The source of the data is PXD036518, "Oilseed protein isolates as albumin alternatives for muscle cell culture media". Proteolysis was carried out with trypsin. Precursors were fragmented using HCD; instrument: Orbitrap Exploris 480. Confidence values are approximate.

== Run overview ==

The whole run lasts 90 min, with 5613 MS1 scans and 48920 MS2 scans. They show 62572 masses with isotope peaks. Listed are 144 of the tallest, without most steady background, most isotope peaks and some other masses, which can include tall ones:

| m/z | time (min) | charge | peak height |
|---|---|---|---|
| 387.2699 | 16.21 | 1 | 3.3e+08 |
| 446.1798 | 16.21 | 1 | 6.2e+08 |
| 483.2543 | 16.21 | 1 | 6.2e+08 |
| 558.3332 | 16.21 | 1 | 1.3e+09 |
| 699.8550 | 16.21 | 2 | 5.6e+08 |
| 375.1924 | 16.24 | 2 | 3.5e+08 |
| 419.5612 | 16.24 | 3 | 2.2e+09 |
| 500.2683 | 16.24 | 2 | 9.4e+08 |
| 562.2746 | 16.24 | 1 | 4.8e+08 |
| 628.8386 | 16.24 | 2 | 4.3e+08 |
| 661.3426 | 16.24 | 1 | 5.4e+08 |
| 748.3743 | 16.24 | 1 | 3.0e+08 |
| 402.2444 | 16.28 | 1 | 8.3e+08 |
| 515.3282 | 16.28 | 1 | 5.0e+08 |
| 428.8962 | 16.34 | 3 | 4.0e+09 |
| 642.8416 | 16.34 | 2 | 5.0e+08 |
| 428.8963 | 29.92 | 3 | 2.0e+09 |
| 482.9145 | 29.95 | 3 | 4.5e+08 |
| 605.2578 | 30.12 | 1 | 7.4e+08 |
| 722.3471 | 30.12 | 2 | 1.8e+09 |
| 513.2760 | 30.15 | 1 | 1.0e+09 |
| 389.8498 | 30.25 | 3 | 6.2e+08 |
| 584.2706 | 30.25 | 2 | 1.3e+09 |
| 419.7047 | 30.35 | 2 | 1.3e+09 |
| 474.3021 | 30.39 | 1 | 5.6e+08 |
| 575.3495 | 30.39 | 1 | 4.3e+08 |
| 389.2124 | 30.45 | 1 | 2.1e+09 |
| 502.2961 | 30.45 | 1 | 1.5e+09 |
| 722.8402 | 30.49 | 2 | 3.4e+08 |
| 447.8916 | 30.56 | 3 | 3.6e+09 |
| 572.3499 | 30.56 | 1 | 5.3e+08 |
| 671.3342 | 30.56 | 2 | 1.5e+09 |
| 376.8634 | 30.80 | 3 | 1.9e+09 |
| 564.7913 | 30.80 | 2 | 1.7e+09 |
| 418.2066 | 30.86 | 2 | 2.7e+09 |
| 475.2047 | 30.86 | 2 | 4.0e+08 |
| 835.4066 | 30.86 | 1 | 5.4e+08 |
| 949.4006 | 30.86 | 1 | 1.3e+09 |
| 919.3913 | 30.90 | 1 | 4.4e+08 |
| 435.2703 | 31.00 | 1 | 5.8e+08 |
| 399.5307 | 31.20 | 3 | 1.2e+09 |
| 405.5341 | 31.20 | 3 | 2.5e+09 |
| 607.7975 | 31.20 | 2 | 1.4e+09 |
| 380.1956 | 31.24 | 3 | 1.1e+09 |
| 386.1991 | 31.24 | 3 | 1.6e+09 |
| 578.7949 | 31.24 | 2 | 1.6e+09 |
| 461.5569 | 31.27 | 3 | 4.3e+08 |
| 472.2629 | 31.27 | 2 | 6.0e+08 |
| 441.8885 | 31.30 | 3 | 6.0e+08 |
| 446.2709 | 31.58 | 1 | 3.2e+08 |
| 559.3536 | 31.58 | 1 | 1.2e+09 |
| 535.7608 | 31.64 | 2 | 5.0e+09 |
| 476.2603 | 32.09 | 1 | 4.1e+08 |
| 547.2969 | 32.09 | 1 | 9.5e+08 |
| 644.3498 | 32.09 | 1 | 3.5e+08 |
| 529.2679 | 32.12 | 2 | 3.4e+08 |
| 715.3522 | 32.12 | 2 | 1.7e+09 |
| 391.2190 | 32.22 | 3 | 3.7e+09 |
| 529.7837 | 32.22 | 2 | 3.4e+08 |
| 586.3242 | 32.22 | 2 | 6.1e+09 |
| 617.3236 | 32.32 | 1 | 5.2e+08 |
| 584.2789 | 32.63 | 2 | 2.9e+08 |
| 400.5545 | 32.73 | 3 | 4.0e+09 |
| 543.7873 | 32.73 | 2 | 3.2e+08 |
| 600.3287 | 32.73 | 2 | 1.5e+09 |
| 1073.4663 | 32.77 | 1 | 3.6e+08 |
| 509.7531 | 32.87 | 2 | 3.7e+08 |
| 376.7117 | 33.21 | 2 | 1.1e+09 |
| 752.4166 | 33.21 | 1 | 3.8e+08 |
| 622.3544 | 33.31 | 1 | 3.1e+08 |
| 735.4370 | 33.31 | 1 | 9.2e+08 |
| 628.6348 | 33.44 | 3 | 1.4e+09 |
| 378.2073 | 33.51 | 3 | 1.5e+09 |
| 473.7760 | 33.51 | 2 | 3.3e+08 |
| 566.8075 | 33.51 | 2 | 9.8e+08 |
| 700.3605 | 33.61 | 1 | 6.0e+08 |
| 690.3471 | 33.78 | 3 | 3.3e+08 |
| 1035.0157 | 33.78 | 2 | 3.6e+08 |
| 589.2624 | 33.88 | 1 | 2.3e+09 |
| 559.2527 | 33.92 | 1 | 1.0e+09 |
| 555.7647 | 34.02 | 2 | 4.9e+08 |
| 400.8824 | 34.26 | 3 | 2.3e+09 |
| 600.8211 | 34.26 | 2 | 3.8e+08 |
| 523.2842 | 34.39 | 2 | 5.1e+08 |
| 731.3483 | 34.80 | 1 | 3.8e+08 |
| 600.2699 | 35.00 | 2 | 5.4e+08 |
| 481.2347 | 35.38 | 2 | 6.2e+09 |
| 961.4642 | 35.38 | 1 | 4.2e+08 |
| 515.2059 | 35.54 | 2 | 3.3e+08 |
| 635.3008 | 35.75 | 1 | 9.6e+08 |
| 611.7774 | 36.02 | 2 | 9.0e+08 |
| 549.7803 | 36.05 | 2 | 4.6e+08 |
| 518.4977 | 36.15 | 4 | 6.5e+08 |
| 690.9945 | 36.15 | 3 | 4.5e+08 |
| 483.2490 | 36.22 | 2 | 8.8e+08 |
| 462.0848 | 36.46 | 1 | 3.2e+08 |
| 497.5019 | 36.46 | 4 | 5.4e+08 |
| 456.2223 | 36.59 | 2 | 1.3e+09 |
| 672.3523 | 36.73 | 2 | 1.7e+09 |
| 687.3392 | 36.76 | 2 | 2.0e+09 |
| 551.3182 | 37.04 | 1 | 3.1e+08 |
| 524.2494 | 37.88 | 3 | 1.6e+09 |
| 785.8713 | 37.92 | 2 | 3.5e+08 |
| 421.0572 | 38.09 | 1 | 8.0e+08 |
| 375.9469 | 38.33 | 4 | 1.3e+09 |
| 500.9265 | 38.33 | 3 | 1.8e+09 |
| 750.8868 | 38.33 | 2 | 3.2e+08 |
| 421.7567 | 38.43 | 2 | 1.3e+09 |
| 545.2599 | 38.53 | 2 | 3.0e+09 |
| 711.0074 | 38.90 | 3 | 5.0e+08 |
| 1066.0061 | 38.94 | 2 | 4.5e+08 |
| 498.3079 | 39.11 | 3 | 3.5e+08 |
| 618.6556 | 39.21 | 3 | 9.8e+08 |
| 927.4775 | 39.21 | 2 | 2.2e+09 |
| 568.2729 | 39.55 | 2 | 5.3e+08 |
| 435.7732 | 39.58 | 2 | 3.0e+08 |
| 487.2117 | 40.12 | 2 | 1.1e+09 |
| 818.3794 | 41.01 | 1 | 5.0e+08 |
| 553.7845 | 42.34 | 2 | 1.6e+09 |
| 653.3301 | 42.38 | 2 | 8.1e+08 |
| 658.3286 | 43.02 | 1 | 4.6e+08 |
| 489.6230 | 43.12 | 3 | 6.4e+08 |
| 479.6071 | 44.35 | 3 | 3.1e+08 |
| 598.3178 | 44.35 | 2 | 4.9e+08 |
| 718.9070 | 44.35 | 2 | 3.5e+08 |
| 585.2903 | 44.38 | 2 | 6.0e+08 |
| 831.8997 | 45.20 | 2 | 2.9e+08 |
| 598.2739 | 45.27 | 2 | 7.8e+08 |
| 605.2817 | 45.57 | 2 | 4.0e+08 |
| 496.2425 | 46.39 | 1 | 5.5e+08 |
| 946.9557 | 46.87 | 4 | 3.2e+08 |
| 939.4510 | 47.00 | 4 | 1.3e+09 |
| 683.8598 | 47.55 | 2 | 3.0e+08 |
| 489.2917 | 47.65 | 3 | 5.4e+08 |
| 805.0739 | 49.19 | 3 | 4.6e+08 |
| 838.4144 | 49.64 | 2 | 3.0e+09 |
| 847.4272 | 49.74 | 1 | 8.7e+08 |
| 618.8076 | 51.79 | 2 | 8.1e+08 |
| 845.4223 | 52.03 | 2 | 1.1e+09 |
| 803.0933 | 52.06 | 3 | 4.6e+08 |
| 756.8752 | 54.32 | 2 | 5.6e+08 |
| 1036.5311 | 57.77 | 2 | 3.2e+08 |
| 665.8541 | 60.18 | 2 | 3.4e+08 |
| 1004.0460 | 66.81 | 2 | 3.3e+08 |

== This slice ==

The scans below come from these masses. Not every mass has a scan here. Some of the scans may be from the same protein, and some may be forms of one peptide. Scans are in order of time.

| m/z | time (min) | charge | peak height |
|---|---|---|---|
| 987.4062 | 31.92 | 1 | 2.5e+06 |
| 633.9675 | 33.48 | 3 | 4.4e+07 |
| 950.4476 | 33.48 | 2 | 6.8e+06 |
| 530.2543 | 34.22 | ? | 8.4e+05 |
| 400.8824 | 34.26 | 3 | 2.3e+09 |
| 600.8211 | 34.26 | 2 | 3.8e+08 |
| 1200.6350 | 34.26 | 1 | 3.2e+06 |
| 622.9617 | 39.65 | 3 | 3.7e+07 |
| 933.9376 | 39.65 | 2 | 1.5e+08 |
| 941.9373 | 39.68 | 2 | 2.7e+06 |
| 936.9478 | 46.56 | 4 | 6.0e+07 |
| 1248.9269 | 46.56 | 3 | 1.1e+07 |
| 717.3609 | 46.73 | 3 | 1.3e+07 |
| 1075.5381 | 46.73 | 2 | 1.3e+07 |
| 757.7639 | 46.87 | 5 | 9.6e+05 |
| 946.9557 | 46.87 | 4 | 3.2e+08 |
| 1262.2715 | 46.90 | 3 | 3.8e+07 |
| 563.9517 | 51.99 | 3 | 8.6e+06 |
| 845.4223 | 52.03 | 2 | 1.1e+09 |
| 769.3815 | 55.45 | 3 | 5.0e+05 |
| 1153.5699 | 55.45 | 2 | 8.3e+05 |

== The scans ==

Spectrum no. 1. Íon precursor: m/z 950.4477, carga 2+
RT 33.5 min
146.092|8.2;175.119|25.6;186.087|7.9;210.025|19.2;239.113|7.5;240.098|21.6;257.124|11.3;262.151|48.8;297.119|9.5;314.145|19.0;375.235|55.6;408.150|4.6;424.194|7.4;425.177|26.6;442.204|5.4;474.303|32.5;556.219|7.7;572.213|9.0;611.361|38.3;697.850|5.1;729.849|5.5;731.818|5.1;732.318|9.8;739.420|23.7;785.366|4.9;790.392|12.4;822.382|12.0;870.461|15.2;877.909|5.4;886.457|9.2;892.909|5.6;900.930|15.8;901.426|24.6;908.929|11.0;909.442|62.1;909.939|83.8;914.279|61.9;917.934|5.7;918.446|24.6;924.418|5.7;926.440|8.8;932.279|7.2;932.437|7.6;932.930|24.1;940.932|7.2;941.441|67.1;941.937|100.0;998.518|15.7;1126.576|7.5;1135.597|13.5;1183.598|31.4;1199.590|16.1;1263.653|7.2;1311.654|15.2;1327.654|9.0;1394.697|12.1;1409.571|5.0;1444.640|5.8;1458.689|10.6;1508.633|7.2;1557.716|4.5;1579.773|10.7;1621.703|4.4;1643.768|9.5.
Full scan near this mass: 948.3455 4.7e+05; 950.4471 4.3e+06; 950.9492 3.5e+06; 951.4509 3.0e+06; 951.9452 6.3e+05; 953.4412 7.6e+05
Assigned peaks: 175.119 is y1; 262.151 is y2; 375.235 is y3; 474.303 is y4; 611.361 is y5; 739.420 is y6; 870.461 is y7; 998.518 is y8; 1126.576 is y9; 1183.598 is y10; 1311.654 is y11; 1458.689 is y12; 729.849 is y12++; 1643.768 is y14; 822.382 is y14++; 257.124 is b2; 314.145 is b3; 442.204 is b4; 1394.697 is y12-CH4SO; 697.850 is y12-CH4SO++; 785.366 is y13-NH3++; 1579.773 is y14-CH4SO; 790.392 is y14-CH4SO++; 877.909 is y15-NH3++; 239.113 is b2-H2O; 240.098 is b2-NH3; 297.119 is b3-NH3; 424.194 is b4-H2O; 425.177 is b4-NH3; 572.213 is b5-NH3; 1409.571 is b12-NH3; 1508.633 is b13-NH3; 918.446 is parent-CH4SO++; 941.441 is parent-H2O++; 941.937 is parent-NH3++; 186.087 is internal QG
Rank 1: QQGQM[+15.9949]QGQQMQHVISR
Estimated confidence: 0.99
Other contenders: none in contention

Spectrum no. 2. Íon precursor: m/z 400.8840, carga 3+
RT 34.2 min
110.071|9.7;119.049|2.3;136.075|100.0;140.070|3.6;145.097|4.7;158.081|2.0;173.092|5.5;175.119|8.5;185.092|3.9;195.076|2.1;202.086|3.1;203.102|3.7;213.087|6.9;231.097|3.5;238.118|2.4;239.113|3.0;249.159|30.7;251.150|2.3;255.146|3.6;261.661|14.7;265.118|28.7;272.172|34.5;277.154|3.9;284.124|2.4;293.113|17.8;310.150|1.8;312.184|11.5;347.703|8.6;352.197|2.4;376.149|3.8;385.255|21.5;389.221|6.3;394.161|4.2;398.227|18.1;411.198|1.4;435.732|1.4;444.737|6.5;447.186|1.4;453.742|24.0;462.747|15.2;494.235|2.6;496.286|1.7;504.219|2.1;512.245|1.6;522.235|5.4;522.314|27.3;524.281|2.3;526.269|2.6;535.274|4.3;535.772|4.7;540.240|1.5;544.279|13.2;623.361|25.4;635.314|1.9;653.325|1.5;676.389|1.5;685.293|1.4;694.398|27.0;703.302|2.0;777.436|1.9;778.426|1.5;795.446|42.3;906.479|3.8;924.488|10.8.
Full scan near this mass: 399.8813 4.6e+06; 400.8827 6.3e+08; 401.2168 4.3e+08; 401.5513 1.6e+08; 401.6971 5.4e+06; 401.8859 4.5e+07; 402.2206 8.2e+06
Assigned peaks: 175.119 is y1; 272.172 is y2; 385.255 is y3; 522.314 is y4; 261.661 is y4++; 623.361 is y5; 312.184 is y5++; 694.398 is y6; 347.703 is y6++; 795.446 is y7; 398.227 is y7++; 924.488 is y8; 462.747 is y8++; 544.279 is y9++; 277.154 is b2; 255.146 is y2-NH3; 676.389 is y6-H2O; 777.436 is y7-H2O; 778.426 is y7-NH3; 389.221 is y7-H2O++; 906.479 is y8-H2O; 453.742 is y8-H2O++; 535.274 is y9-H2O++; 249.159 is a2; 145.097 is internal TA-CO; 173.092 is internal TA; 203.102 is internal ET-CO; 213.087 is internal ET-H2O; 231.097 is internal ET; 239.113 is internal TH; 251.150 is internal HL; 265.118 is internal YE-CO; 293.113 is internal YE; 310.150 is internal ATH; 352.197 is internal THL; 376.149 is internal YET-H2O; 394.161 is internal YET; 411.198 is internal TATH; 110.071 is immonium H; 136.075 is immonium Y; 535.772 is y9-H2O++ 13C
Rank 1: IYETATHLPR
Estimated confidence: 0.99
Other contenders: none in contention

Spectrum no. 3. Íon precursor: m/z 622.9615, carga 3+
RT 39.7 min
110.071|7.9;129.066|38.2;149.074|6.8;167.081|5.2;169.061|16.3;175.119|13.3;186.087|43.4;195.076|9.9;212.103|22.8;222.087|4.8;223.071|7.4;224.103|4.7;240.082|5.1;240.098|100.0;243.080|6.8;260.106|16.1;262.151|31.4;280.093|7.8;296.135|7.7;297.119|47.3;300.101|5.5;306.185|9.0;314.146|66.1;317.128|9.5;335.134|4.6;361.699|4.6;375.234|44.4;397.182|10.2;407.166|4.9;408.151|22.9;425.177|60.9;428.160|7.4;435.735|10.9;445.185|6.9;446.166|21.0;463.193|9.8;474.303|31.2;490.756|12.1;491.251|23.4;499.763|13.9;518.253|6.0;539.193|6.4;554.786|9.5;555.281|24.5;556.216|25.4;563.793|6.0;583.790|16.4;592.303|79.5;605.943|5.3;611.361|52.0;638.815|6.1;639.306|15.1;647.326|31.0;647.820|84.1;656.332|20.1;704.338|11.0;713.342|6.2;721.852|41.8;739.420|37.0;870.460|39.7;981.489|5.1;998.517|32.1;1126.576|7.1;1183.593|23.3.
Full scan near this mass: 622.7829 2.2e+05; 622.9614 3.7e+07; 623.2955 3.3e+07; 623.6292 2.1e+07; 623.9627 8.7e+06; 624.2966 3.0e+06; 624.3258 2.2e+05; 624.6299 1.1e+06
Against scan 1, this peptide measures about 33.02 Da lighter. Shared peaks include that scan's y3, y4, y5, y6, y7, y8, y9 and y10.
Assigned peaks: 175.119 is y1; 262.151 is y2; 375.234 is y3; 474.303 is y4; 611.361 is y5; 306.185 is y5++; 739.420 is y6; 870.460 is y7; 435.735 is y7++; 998.517 is y8; 499.763 is y8++; 1126.576 is y9; 563.793 is y9++; 1183.593 is y10; 592.303 is y10++; 656.332 is y11++; 721.852 is y12++; 240.098 is b2; 297.119 is b3; 425.177 is b4; 556.216 is b5; 361.699 is y6-NH3++; 981.489 is y8-NH3; 490.756 is y8-H2O++; 491.251 is y8-NH3++; 554.786 is y9-H2O++; 555.281 is y9-NH3++; 583.790 is y10-NH3++; 647.326 is y11-H2O++; 647.820 is y11-NH3++; 713.342 is y12-NH3++; 222.087 is b2-H2O; 223.071 is b2-NH3; 280.093 is b3-NH3; 407.166 is b4-H2O; 408.151 is b4-NH3; 539.193 is b5-NH3; 212.103 is a2; 397.182 is a4; 186.087 is internal QG; 260.106 is internal QM; 314.146 is internal QGQ; 317.128 is internal GQM; 445.185 is internal QGQM; 110.071 is immonium H
Rank 1: [-17.0265]-QQGQMQGQQMQHVISR
Estimated confidence: 0.99
Other contenders: none in contention

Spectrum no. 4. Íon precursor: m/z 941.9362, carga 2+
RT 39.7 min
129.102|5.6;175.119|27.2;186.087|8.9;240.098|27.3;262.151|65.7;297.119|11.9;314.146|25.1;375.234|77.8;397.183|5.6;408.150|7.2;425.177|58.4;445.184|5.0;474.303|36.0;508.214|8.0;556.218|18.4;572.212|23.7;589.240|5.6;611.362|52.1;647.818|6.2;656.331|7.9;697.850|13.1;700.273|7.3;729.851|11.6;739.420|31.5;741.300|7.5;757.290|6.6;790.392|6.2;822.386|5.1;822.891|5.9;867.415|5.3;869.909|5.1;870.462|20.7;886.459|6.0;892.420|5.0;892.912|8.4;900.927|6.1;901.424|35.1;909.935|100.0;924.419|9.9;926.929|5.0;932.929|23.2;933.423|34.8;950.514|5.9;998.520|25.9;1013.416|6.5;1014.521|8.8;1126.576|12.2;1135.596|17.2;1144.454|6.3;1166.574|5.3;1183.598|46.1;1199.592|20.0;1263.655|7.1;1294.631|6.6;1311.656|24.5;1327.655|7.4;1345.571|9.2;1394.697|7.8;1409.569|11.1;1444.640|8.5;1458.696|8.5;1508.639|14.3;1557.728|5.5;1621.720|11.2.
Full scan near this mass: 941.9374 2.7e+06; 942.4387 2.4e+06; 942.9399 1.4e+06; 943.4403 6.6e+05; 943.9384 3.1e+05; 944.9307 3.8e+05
Compared with scan 3, this peptide measures about 16.00 Da heavier. The peaks in common include scan 3's y4, y5, y6, y7, y8, y9, y10 and y11++. Shifted by that mass, divided by the ion's charge: that scan's b5 to 572.212, y12++ to 729.851.
Assigned peaks: 175.119 is y1; 262.151 is y2; 375.234 is y3; 474.303 is y4; 611.362 is y5; 739.420 is y6; 870.462 is y7; 998.520 is y8; 1126.576 is y9; 1183.598 is y10; 1311.656 is y11; 656.331 is y11++; 1458.696 is y12; 729.851 is y12++; 822.386 is y14++; 240.098 is b2; 297.119 is b3; 425.177 is b4; 572.212 is b5; 700.273 is b6; 757.290 is b7; 1013.416 is b9; 1144.454 is b10; 1409.569 is b12; 1508.639 is b13; 1621.720 is b14; 1166.574 is y10-NH3; 1294.631 is y11-NH3; 647.818 is y11-NH3++; 1394.697 is y12-CH4SO; 697.850 is y12-CH4SO++; 790.392 is y14-CH4SO++; 408.150 is b4-NH3; 508.214 is b5-CH4SO; 1345.571 is b12-CH4SO; 1444.640 is b13-CH4SO; 1557.728 is b14-CH4SO; 397.183 is a4; 909.935 is parent-CH4SO++; 932.929 is parent-H2O++; 933.423 is parent-NH3++; 186.087 is internal QG; 314.146 is internal QGQ; 445.184 is internal GQQM; 822.891 is y14++ 13C
Rank 1: [-17.0265]-QQGQM[+15.9949]QGQQMQHVISR
Estimated confidence: 0.99
Other contenders: none in contention

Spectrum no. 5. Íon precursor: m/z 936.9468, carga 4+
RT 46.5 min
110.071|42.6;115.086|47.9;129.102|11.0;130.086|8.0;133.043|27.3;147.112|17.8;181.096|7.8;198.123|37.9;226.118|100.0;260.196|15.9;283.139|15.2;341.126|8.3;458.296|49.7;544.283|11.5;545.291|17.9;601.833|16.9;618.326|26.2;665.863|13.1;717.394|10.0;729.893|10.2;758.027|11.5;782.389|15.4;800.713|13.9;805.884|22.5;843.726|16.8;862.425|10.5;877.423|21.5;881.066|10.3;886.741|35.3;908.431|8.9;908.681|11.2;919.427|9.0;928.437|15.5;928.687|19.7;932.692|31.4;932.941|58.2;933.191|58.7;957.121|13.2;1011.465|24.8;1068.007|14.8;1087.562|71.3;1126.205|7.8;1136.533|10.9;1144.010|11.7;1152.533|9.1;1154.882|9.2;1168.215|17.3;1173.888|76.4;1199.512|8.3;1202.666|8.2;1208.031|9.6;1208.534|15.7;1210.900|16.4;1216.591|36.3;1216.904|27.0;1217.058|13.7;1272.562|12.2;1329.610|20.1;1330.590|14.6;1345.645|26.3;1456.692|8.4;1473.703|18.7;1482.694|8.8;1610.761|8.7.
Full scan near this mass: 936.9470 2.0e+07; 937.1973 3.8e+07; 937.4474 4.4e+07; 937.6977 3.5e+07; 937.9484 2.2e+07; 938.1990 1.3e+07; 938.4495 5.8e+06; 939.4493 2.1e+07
Assigned peaks: 147.112 is y1; 260.196 is y2; 458.296 is y4; 618.326 is y5; 717.394 is y6; 877.423 is y7; 1087.562 is y9; 544.283 is y9++; 1345.645 is y11; 1473.703 is y12; 1610.761 is y13; 805.884 is y13++; 862.425 is y14++; 1144.010 is y18++; 1208.031 is y19++; 782.389 is b7; 545.291 is b10++; 1202.666 is b11; 601.833 is b11++; 665.863 is b12++; 729.893 is b13++; 1011.465 is b17++; 1068.007 is b18++; 1136.533 is b19++; 758.027 is b19+++; 800.713 is b20+++; 843.726 is b21+++; 1329.610 is b22++; 886.741 is b22+++; 129.102 is y1-H2O; 130.086 is y1-NH3; 1199.512 is y19-NH3++; 932.692 is parent-NH3++++; 198.123 is internal PQ-CO; 226.118 is internal PQ; 283.139 is internal QGP; 110.071 is immonium H; 133.043 is immonium C(cam); 932.941 is parent-NH3++++ 13C; 933.191 is parent-NH3++++ 13C2; 1208.534 is y19++ 13C
Rank 1: SQGPQQRPPLLQQC[+57.0215]C[+57.0215]NELHQEEPLC[+57.0215]VC[+57.0215]PTLK
Estimated confidence: 0.99
Other contenders: none in contention

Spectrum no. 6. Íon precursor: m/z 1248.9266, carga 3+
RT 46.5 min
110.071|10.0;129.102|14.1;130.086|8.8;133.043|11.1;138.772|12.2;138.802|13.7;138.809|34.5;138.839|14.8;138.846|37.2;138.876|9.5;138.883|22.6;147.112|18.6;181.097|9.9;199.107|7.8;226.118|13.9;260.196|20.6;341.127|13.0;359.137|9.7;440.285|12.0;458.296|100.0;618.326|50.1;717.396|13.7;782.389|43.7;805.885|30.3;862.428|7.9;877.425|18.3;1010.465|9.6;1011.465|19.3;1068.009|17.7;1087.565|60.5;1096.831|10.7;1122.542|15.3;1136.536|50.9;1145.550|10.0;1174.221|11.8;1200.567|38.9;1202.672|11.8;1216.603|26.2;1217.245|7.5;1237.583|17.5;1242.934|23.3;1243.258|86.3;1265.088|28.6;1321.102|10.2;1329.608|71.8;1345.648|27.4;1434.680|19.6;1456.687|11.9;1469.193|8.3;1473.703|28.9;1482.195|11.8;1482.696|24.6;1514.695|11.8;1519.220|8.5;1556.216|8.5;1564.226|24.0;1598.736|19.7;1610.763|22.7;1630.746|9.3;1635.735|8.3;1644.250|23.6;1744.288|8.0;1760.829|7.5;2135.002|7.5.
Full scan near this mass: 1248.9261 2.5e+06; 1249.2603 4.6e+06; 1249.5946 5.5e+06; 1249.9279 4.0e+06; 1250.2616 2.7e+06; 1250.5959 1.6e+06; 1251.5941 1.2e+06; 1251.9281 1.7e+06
The same neutral mass as scan 5, in a different charge state and at about the same time. Shared peaks include scan 5's y6, y7, y9, y11, y12, y13, y13++ and y14++.
Assigned peaks: 147.112 is y1; 260.196 is y2; 458.296 is y4; 618.326 is y5; 717.396 is y6; 877.425 is y7; 1087.565 is y9; 1216.603 is y10; 1345.648 is y11; 1473.703 is y12; 1610.763 is y13; 805.885 is y13++; 862.428 is y14++; 1482.195 is y24++; 782.389 is b7; 1202.672 is b11; 1011.465 is b17++; 2135.002 is b18; 1068.009 is b18++; 1136.536 is b19++; 1200.567 is b20++; 1265.088 is b21++; 1329.608 is b22++; 1434.680 is b24++; 1514.695 is b25++; 1564.226 is b26++; 1644.250 is b27++; 129.102 is y1-H2O; 130.086 is y1-NH3; 440.285 is y4-H2O; 1456.687 is y12-NH3; 1760.829 is b15-H2O; 1321.102 is b22-NH3++; 1635.735 is b27-NH3++; 1242.934 is parent-H2O+++; 1243.258 is parent-NH3+++; 181.097 is internal PT-H2O; 199.107 is internal PT; 226.118 is internal PQ; 341.127 is internal C[+57.0215]PT-H2O; 359.137 is internal C[+57.0215]PT; 110.071 is immonium H; 133.043 is immonium C(cam); 1482.696 is y24++ 13C
Rank 1: SQGPQQRPPLLQQC[+57.0215]C[+57.0215]NELHQEEPLC[+57.0215]VC[+57.0215]PTLK
Estimated confidence: 0.90
Other contenders: none in contention

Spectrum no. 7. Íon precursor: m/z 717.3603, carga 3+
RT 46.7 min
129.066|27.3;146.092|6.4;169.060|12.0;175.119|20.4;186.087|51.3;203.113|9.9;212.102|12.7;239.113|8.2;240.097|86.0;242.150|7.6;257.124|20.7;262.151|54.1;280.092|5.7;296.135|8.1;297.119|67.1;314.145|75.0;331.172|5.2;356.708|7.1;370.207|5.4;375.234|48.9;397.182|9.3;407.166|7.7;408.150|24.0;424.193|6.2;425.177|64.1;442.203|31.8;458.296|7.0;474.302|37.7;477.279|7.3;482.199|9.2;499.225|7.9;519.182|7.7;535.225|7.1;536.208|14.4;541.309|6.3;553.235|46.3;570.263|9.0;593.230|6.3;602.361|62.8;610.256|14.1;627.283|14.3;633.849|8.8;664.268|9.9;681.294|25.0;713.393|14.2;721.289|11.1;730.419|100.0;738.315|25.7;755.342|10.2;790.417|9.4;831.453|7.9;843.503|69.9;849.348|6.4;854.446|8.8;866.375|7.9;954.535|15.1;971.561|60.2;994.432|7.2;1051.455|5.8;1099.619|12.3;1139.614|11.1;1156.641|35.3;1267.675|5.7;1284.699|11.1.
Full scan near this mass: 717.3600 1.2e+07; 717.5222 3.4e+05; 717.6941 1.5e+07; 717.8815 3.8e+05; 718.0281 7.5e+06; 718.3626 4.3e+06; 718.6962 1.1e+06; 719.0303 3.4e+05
Assigned peaks: 175.119 is y1; 262.151 is y2; 375.234 is y3; 474.302 is y4; 602.361 is y5; 730.419 is y6; 843.503 is y7; 971.561 is y8; 1099.619 is y9; 1156.641 is y10; 1284.699 is y11; 240.097 is b2; 297.119 is b3; 425.177 is b4; 553.235 is b5; 681.294 is b6; 738.315 is b7; 866.375 is b8; 994.432 is b9; 1051.455 is b10; 713.393 is y6-NH3; 356.708 is y6-H2O++; 954.535 is y8-NH3; 477.279 is y8-H2O++; 541.309 is y9-H2O++; 1139.614 is y10-NH3; 1267.675 is y11-NH3; 633.849 is y11-H2O++; 790.417 is y14-H2O++; 854.446 is y15-H2O++; 280.092 is b3-NH3; 407.166 is b4-H2O; 408.150 is b4-NH3; 535.225 is b5-H2O; 536.208 is b5-NH3; 664.268 is b6-NH3; 721.289 is b7-NH3; 849.348 is b8-NH3; 212.102 is a2; 397.182 is a4; 186.087 is internal QG; 242.150 is internal QL; 257.124 is internal QQ; 314.145 is internal QGQ; 370.207 is internal QQL; 442.203 is internal QGQQ
Rank 1: [-17.0265]-QQGQQQGQQGQQLQQVISR
Estimated confidence: 0.99
Other contenders: none in contention

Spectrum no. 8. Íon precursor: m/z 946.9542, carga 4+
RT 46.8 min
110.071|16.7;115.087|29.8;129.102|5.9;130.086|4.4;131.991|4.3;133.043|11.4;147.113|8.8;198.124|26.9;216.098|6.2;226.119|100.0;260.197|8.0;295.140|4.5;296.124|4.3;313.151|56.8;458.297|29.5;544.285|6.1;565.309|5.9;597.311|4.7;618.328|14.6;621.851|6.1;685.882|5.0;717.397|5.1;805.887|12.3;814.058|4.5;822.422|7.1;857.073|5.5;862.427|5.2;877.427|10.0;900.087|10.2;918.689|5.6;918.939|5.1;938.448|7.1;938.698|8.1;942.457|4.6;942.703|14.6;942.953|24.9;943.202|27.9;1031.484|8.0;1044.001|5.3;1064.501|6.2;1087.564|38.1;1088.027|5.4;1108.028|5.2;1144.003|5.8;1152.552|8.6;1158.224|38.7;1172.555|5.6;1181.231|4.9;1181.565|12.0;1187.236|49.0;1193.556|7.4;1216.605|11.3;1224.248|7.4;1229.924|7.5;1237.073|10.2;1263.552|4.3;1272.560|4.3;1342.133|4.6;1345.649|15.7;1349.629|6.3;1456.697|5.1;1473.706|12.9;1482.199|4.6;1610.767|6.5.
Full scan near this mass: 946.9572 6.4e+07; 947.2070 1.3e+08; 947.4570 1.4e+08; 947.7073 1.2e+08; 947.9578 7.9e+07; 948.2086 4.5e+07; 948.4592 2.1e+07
Assigned peaks: 147.113 is y1; 260.197 is y2; 458.297 is y4; 618.328 is y5; 717.397 is y6; 877.427 is y7; 1087.564 is y9; 544.285 is y9++; 1216.605 is y10; 1345.649 is y11; 1473.706 is y12; 1610.767 is y13; 805.887 is y13++; 862.427 is y14++; 1144.003 is y18++; 1482.199 is y24++; 1158.224 is y28+++; 1187.236 is y29+++; 1229.924 is y30+++; 226.119 is b2; 313.151 is b3; 822.422 is b7; 565.309 is b10++; 621.851 is b11++; 685.882 is b12++; 1031.484 is b17++; 1088.027 is b18++; 814.058 is b20+++; 857.073 is b21+++; 1349.629 is b22++; 900.087 is b22+++; 129.102 is y1-H2O; 130.086 is y1-NH3; 1263.552 is y20-NH3++; 295.140 is b3-H2O; 296.124 is b3-NH3; 198.124 is a2; 942.457 is parent-H2O++++; 942.703 is parent-NH3++++; 216.098 is internal QS; 110.071 is immonium H; 133.043 is immonium C(cam); 942.953 is parent-NH3++++ 13C; 943.202 is parent-NH3++++ 13C2
Rank 1: PQSPQQRPPLLQQC[+57.0215]C[+57.0215]NELHQEEPLC[+57.0215]VC[+57.0215]PTLK
Estimated confidence: 0.99
Other contenders: none in contention

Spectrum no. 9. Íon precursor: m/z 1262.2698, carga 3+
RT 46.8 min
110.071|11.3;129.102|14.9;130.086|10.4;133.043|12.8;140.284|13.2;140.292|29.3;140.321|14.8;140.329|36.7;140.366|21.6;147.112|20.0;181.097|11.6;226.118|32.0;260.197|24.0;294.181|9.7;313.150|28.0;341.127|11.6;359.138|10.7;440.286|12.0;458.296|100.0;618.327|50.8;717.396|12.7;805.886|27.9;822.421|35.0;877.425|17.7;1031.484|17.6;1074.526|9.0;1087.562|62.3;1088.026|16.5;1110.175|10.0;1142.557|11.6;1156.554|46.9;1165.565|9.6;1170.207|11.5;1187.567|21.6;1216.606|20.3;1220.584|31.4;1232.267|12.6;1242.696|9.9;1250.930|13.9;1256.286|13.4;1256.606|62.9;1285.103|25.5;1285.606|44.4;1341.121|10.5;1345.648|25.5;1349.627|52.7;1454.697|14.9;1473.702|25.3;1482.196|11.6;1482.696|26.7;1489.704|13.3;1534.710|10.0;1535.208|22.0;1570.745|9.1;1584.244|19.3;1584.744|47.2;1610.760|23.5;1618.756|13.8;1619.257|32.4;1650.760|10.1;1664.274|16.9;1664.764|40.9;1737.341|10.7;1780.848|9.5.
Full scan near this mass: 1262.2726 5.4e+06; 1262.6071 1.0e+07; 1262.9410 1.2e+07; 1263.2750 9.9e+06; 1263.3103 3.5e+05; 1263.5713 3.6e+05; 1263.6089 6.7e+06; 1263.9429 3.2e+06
The same neutral mass as scan 8, at another charge and at about the same time. Shared peaks include that scan's y7, y9, y10, y11, y12, y13, y13++ and y24++.
Assigned peaks: 147.112 is y1; 260.197 is y2; 458.296 is y4; 618.327 is y5; 717.396 is y6; 877.425 is y7; 1087.562 is y9; 1216.606 is y10; 1345.648 is y11; 1473.702 is y12; 1610.760 is y13; 805.886 is y13++; 1482.196 is y24++; 226.118 is b2; 313.150 is b3; 822.421 is b7; 1242.696 is b11; 1031.484 is b17++; 1088.026 is b18++; 1156.554 is b19++; 1220.584 is b20++; 1285.103 is b21++; 1349.627 is b22++; 1454.697 is b24++; 1534.710 is b25++; 1584.244 is b26++; 129.102 is y1-H2O; 130.086 is y1-NH3; 440.286 is y4-H2O; 1341.121 is b22-NH3++; 1256.606 is parent-NH3+++; 341.127 is internal C[+57.0215]PT-H2O; 359.138 is internal C[+57.0215]PT; 110.071 is immonium H; 133.043 is immonium C(cam); 1285.606 is b21++ 13C; 1482.696 is y24++ 13C; 1535.208 is b25++ 13C; 1584.744 is b26++ 13C
Rank 1: PQSPQQRPPLLQQC[+57.0215]C[+57.0215]NELHQEEPLC[+57.0215]VC[+57.0215]PTLK
Estimated confidence: 0.99
Other contenders: none in contention

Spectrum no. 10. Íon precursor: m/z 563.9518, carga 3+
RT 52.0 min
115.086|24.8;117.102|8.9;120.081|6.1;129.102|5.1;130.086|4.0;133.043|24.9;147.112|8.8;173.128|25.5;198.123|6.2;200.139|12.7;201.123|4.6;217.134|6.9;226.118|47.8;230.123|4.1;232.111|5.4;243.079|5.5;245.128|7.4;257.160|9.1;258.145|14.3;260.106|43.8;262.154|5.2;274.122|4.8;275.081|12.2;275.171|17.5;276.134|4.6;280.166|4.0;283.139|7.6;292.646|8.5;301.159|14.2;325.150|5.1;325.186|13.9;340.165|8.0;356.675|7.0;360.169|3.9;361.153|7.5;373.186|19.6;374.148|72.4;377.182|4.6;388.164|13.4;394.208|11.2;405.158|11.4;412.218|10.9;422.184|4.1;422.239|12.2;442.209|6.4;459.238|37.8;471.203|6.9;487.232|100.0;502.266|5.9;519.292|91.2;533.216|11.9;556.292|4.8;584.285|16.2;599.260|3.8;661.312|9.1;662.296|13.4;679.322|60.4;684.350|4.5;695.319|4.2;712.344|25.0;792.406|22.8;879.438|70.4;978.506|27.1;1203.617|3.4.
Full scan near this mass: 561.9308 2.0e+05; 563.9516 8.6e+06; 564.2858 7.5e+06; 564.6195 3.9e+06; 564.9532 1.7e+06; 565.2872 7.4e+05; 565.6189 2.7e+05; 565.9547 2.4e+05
Assigned peaks: 147.112 is y1; 275.171 is y2; 422.239 is y3; 519.292 is y4; 679.322 is y5; 340.165 is y5++; 792.406 is y6; 879.438 is y7; 978.506 is y8; 1203.617 is y10; 260.106 is b2; 374.148 is b3; 487.232 is b4; 584.285 is b5; 712.344 is b6; 129.102 is y1-H2O; 130.086 is y1-NH3; 257.160 is y2-H2O; 258.145 is y2-NH3; 502.266 is y4-NH3; 662.296 is y5-NH3; 695.319 is b6-NH3; 232.111 is a2; 459.238 is a4; 556.292 is a5; 684.350 is a6; 173.128 is internal SI-CO; 198.123 is internal PQ-CO; 201.123 is internal SI; 217.134 is internal PF-CO; 226.118 is internal PQ; 245.128 is internal PF; 274.122 is internal IC[+57.0215]; 275.081 is internal C[+57.0215]N; 276.134 is internal FQ; 325.186 is internal NIP; 361.153 is internal SIC[+57.0215]; 373.186 is internal PFQ; 388.164 is internal C[+57.0215]NI; 405.158 is internal C[+57.0215]PF; 412.218 is internal PQVS; 533.216 is internal C[+57.0215]PFQ; 120.081 is immonium F; 133.043 is immonium C(cam)
Rank 1: VC[+57.0215]NIPQVSIC[+57.0215]PFQK
Estimated confidence: 0.99
Other contenders: none in contention

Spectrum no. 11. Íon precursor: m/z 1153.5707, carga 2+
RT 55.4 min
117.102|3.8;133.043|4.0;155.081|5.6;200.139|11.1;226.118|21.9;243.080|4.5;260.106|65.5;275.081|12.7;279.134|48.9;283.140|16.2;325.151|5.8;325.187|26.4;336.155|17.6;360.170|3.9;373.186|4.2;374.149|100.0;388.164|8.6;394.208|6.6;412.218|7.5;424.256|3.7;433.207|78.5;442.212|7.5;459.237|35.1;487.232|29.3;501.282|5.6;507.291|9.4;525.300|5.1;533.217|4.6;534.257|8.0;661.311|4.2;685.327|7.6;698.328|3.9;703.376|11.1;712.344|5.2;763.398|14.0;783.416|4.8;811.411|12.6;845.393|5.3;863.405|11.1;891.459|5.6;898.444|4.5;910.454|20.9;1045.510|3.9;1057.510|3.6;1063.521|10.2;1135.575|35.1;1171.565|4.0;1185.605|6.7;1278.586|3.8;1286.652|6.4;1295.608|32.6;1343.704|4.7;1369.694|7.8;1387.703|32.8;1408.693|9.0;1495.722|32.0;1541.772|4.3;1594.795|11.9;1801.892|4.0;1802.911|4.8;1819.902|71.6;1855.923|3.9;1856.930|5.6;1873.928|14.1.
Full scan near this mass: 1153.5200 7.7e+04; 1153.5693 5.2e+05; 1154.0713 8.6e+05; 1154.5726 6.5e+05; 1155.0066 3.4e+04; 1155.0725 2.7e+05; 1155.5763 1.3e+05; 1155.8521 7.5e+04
Compared with scan 10, the neutral mass is about 616.29 Da heavier. The peaks in common include that scan's b2, b3, b4 and b6. Moved by the same mass: that scan's y1 to 763.398 (y7 here), y2 to 891.459 (y8 here), y4 to 1135.575 (y10 here), y5 to 1295.608 (y11 here), y6 to 1408.693 (y12 here).
Assigned peaks: 279.134 is y2; 336.155 is y3; 433.207 is y4; 534.257 is y5; 763.398 is y7; 891.459 is y8; 1135.575 is y10; 1295.608 is y11; 1408.693 is y12; 1495.722 is y13; 1594.795 is y14; 1819.902 is y16; 910.454 is y16++; 260.106 is b2; 374.149 is b3; 487.232 is b4; 712.344 is b6; 811.411 is b7; 898.444 is b8; 1171.565 is b10; 1873.928 is b16; 1278.586 is y11-NH3; 1801.892 is y16-H2O; 1855.923 is b16-H2O; 459.237 is a4; 783.416 is a7; 155.081 is internal PG; 226.118 is internal PQ; 275.081 is internal C[+57.0215]N; 325.187 is internal NIP; 373.186 is internal PFQ; 388.164 is internal C[+57.0215]NI; 412.218 is internal PQVS; 501.282 is internal PFQK; 525.300 is internal PQVSI; 533.217 is internal C[+57.0215]PFQ; 703.376 is internal PFQKTT; 133.043 is immonium C(cam); 1856.930 is b16-H2O 13C
Rank 1: VC[+57.0215]NIPQVSIC[+57.0215]PFQKTTPGPY
Estimated confidence: 0.99
Other contenders: none in contention

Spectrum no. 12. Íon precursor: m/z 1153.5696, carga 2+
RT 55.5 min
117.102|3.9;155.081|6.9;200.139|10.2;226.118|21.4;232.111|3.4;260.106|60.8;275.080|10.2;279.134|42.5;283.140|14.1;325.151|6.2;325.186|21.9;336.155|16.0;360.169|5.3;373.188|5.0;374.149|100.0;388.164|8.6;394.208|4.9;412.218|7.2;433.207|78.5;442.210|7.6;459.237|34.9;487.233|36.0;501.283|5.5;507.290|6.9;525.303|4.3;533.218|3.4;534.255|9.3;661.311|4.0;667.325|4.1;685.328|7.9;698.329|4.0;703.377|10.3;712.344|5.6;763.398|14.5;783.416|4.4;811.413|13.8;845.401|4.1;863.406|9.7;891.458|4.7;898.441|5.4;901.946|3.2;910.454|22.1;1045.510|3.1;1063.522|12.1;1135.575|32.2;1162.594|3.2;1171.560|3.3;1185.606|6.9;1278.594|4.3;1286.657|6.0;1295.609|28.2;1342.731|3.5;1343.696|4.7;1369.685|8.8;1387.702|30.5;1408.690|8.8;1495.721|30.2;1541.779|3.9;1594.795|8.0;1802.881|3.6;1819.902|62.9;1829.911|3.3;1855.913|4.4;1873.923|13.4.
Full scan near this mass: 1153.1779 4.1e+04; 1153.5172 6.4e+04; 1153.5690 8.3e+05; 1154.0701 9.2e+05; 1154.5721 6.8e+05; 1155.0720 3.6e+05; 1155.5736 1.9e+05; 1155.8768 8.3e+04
The same precursor as scan 11 and at about the same time. Shared peaks include scan 11's y8, y10, y11, y12, y13, y14, y16 and y16++.
Assigned peaks: 279.134 is y2; 336.155 is y3; 433.207 is y4; 534.255 is y5; 763.398 is y7; 891.458 is y8; 1135.575 is y10; 1295.609 is y11; 1408.690 is y12; 1495.721 is y13; 1594.795 is y14; 1819.902 is y16; 910.454 is y16++; 260.106 is b2; 374.149 is b3; 487.233 is b4; 712.344 is b6; 811.413 is b7; 898.441 is b8; 1171.560 is b10; 1873.923 is b16; 1802.881 is y16-NH3; 901.946 is y16-NH3++; 1855.913 is b16-H2O; 232.111 is a2; 459.237 is a4; 783.416 is a7; 155.081 is internal PG; 226.118 is internal PQ; 275.080 is internal C[+57.0215]N; 325.186 is internal NIP; 373.188 is internal PFQ; 388.164 is internal C[+57.0215]NI; 412.218 is internal PQVS; 501.283 is internal PFQK; 525.303 is internal PQVSI; 533.218 is internal C[+57.0215]PFQ; 685.328 is internal PQVSIC[+57.0215]; 703.377 is internal PFQKTT
Rank 1: VC[+57.0215]NIPQVSIC[+57.0215]PFQKTTPGPY
Estimated confidence: 0.99
Other contenders: none in contention

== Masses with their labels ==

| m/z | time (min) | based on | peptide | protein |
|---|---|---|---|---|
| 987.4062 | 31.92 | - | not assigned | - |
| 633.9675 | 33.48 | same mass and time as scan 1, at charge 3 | QQGQM[+15.9949]QGQQMQHVISR | a variant or close relative of NAP1 |
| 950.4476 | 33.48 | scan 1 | QQGQM[+15.9949]QGQQMQHVISR | a variant or close relative of NAP1 |
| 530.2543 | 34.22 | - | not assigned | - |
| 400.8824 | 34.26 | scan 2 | IYETATHLPR | a variant or close relative of NAP1 |
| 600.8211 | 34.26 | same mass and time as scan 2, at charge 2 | IYETATHLPR | a variant or close relative of NAP1 |
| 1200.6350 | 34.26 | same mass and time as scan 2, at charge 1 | IYETATHLPR | a variant or close relative of NAP1 |
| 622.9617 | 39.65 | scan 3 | [-17.0265]-QQGQMQGQQMQHVISR | a variant or close relative of NAP1 |
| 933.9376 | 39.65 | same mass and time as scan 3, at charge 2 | [-17.0265]-QQGQMQGQQMQHVISR | a variant or close relative of NAP1 |
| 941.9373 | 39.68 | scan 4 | [-17.0265]-QQGQM[+15.9949]QGQQMQHVISR | a variant or close relative of NAP1 |
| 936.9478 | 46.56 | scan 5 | SQGPQQRPPLLQQC[+57.0215]C[+57.0215]NELHQEEPLC[+57.0215]VC[+57.0215]PTLK | a variant or close relative of NAP1 |
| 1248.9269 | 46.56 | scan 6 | SQGPQQRPPLLQQC[+57.0215]C[+57.0215]NELHQEEPLC[+57.0215]VC[+57.0215]PTLK | a variant or close relative of NAP1 |
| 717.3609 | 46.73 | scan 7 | [-17.0265]-QQGQQQGQQGQQLQQVISR | a variant or close relative of NAP1 |
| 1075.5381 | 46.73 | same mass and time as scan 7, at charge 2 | [-17.0265]-QQGQQQGQQGQQLQQVISR | a variant or close relative of NAP1 |
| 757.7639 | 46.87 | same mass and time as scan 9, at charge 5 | PQSPQQRPPLLQQC[+57.0215]C[+57.0215]NELHQEEPLC[+57.0215]VC[+57.0215]PTLK | a variant or close relative of NAP1 |
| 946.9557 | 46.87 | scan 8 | PQSPQQRPPLLQQC[+57.0215]C[+57.0215]NELHQEEPLC[+57.0215]VC[+57.0215]PTLK | a variant or close relative of NAP1 |
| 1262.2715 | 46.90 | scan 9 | PQSPQQRPPLLQQC[+57.0215]C[+57.0215]NELHQEEPLC[+57.0215]VC[+57.0215]PTLK | a variant or close relative of NAP1 |
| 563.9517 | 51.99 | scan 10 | VC[+57.0215]NIPQVSIC[+57.0215]PFQK | a variant or close relative of NAP1 |
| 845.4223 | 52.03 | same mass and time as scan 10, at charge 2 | VC[+57.0215]NIPQVSIC[+57.0215]PFQK | a variant or close relative of NAP1 |
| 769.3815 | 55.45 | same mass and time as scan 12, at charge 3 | VC[+57.0215]NIPQVSIC[+57.0215]PFQKTTPGPY | a variant or close relative of NAP1 |
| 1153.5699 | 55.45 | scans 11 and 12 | VC[+57.0215]NIPQVSIC[+57.0215]PFQKTTPGPY | a variant or close relative of NAP1 |

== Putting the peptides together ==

- Scans 1, 2, 3, 4, 5, 6, 7, 8, 9, 10, 11 and 12: 7 peptides of Napin (NAP1, P17333) or of its close relatives.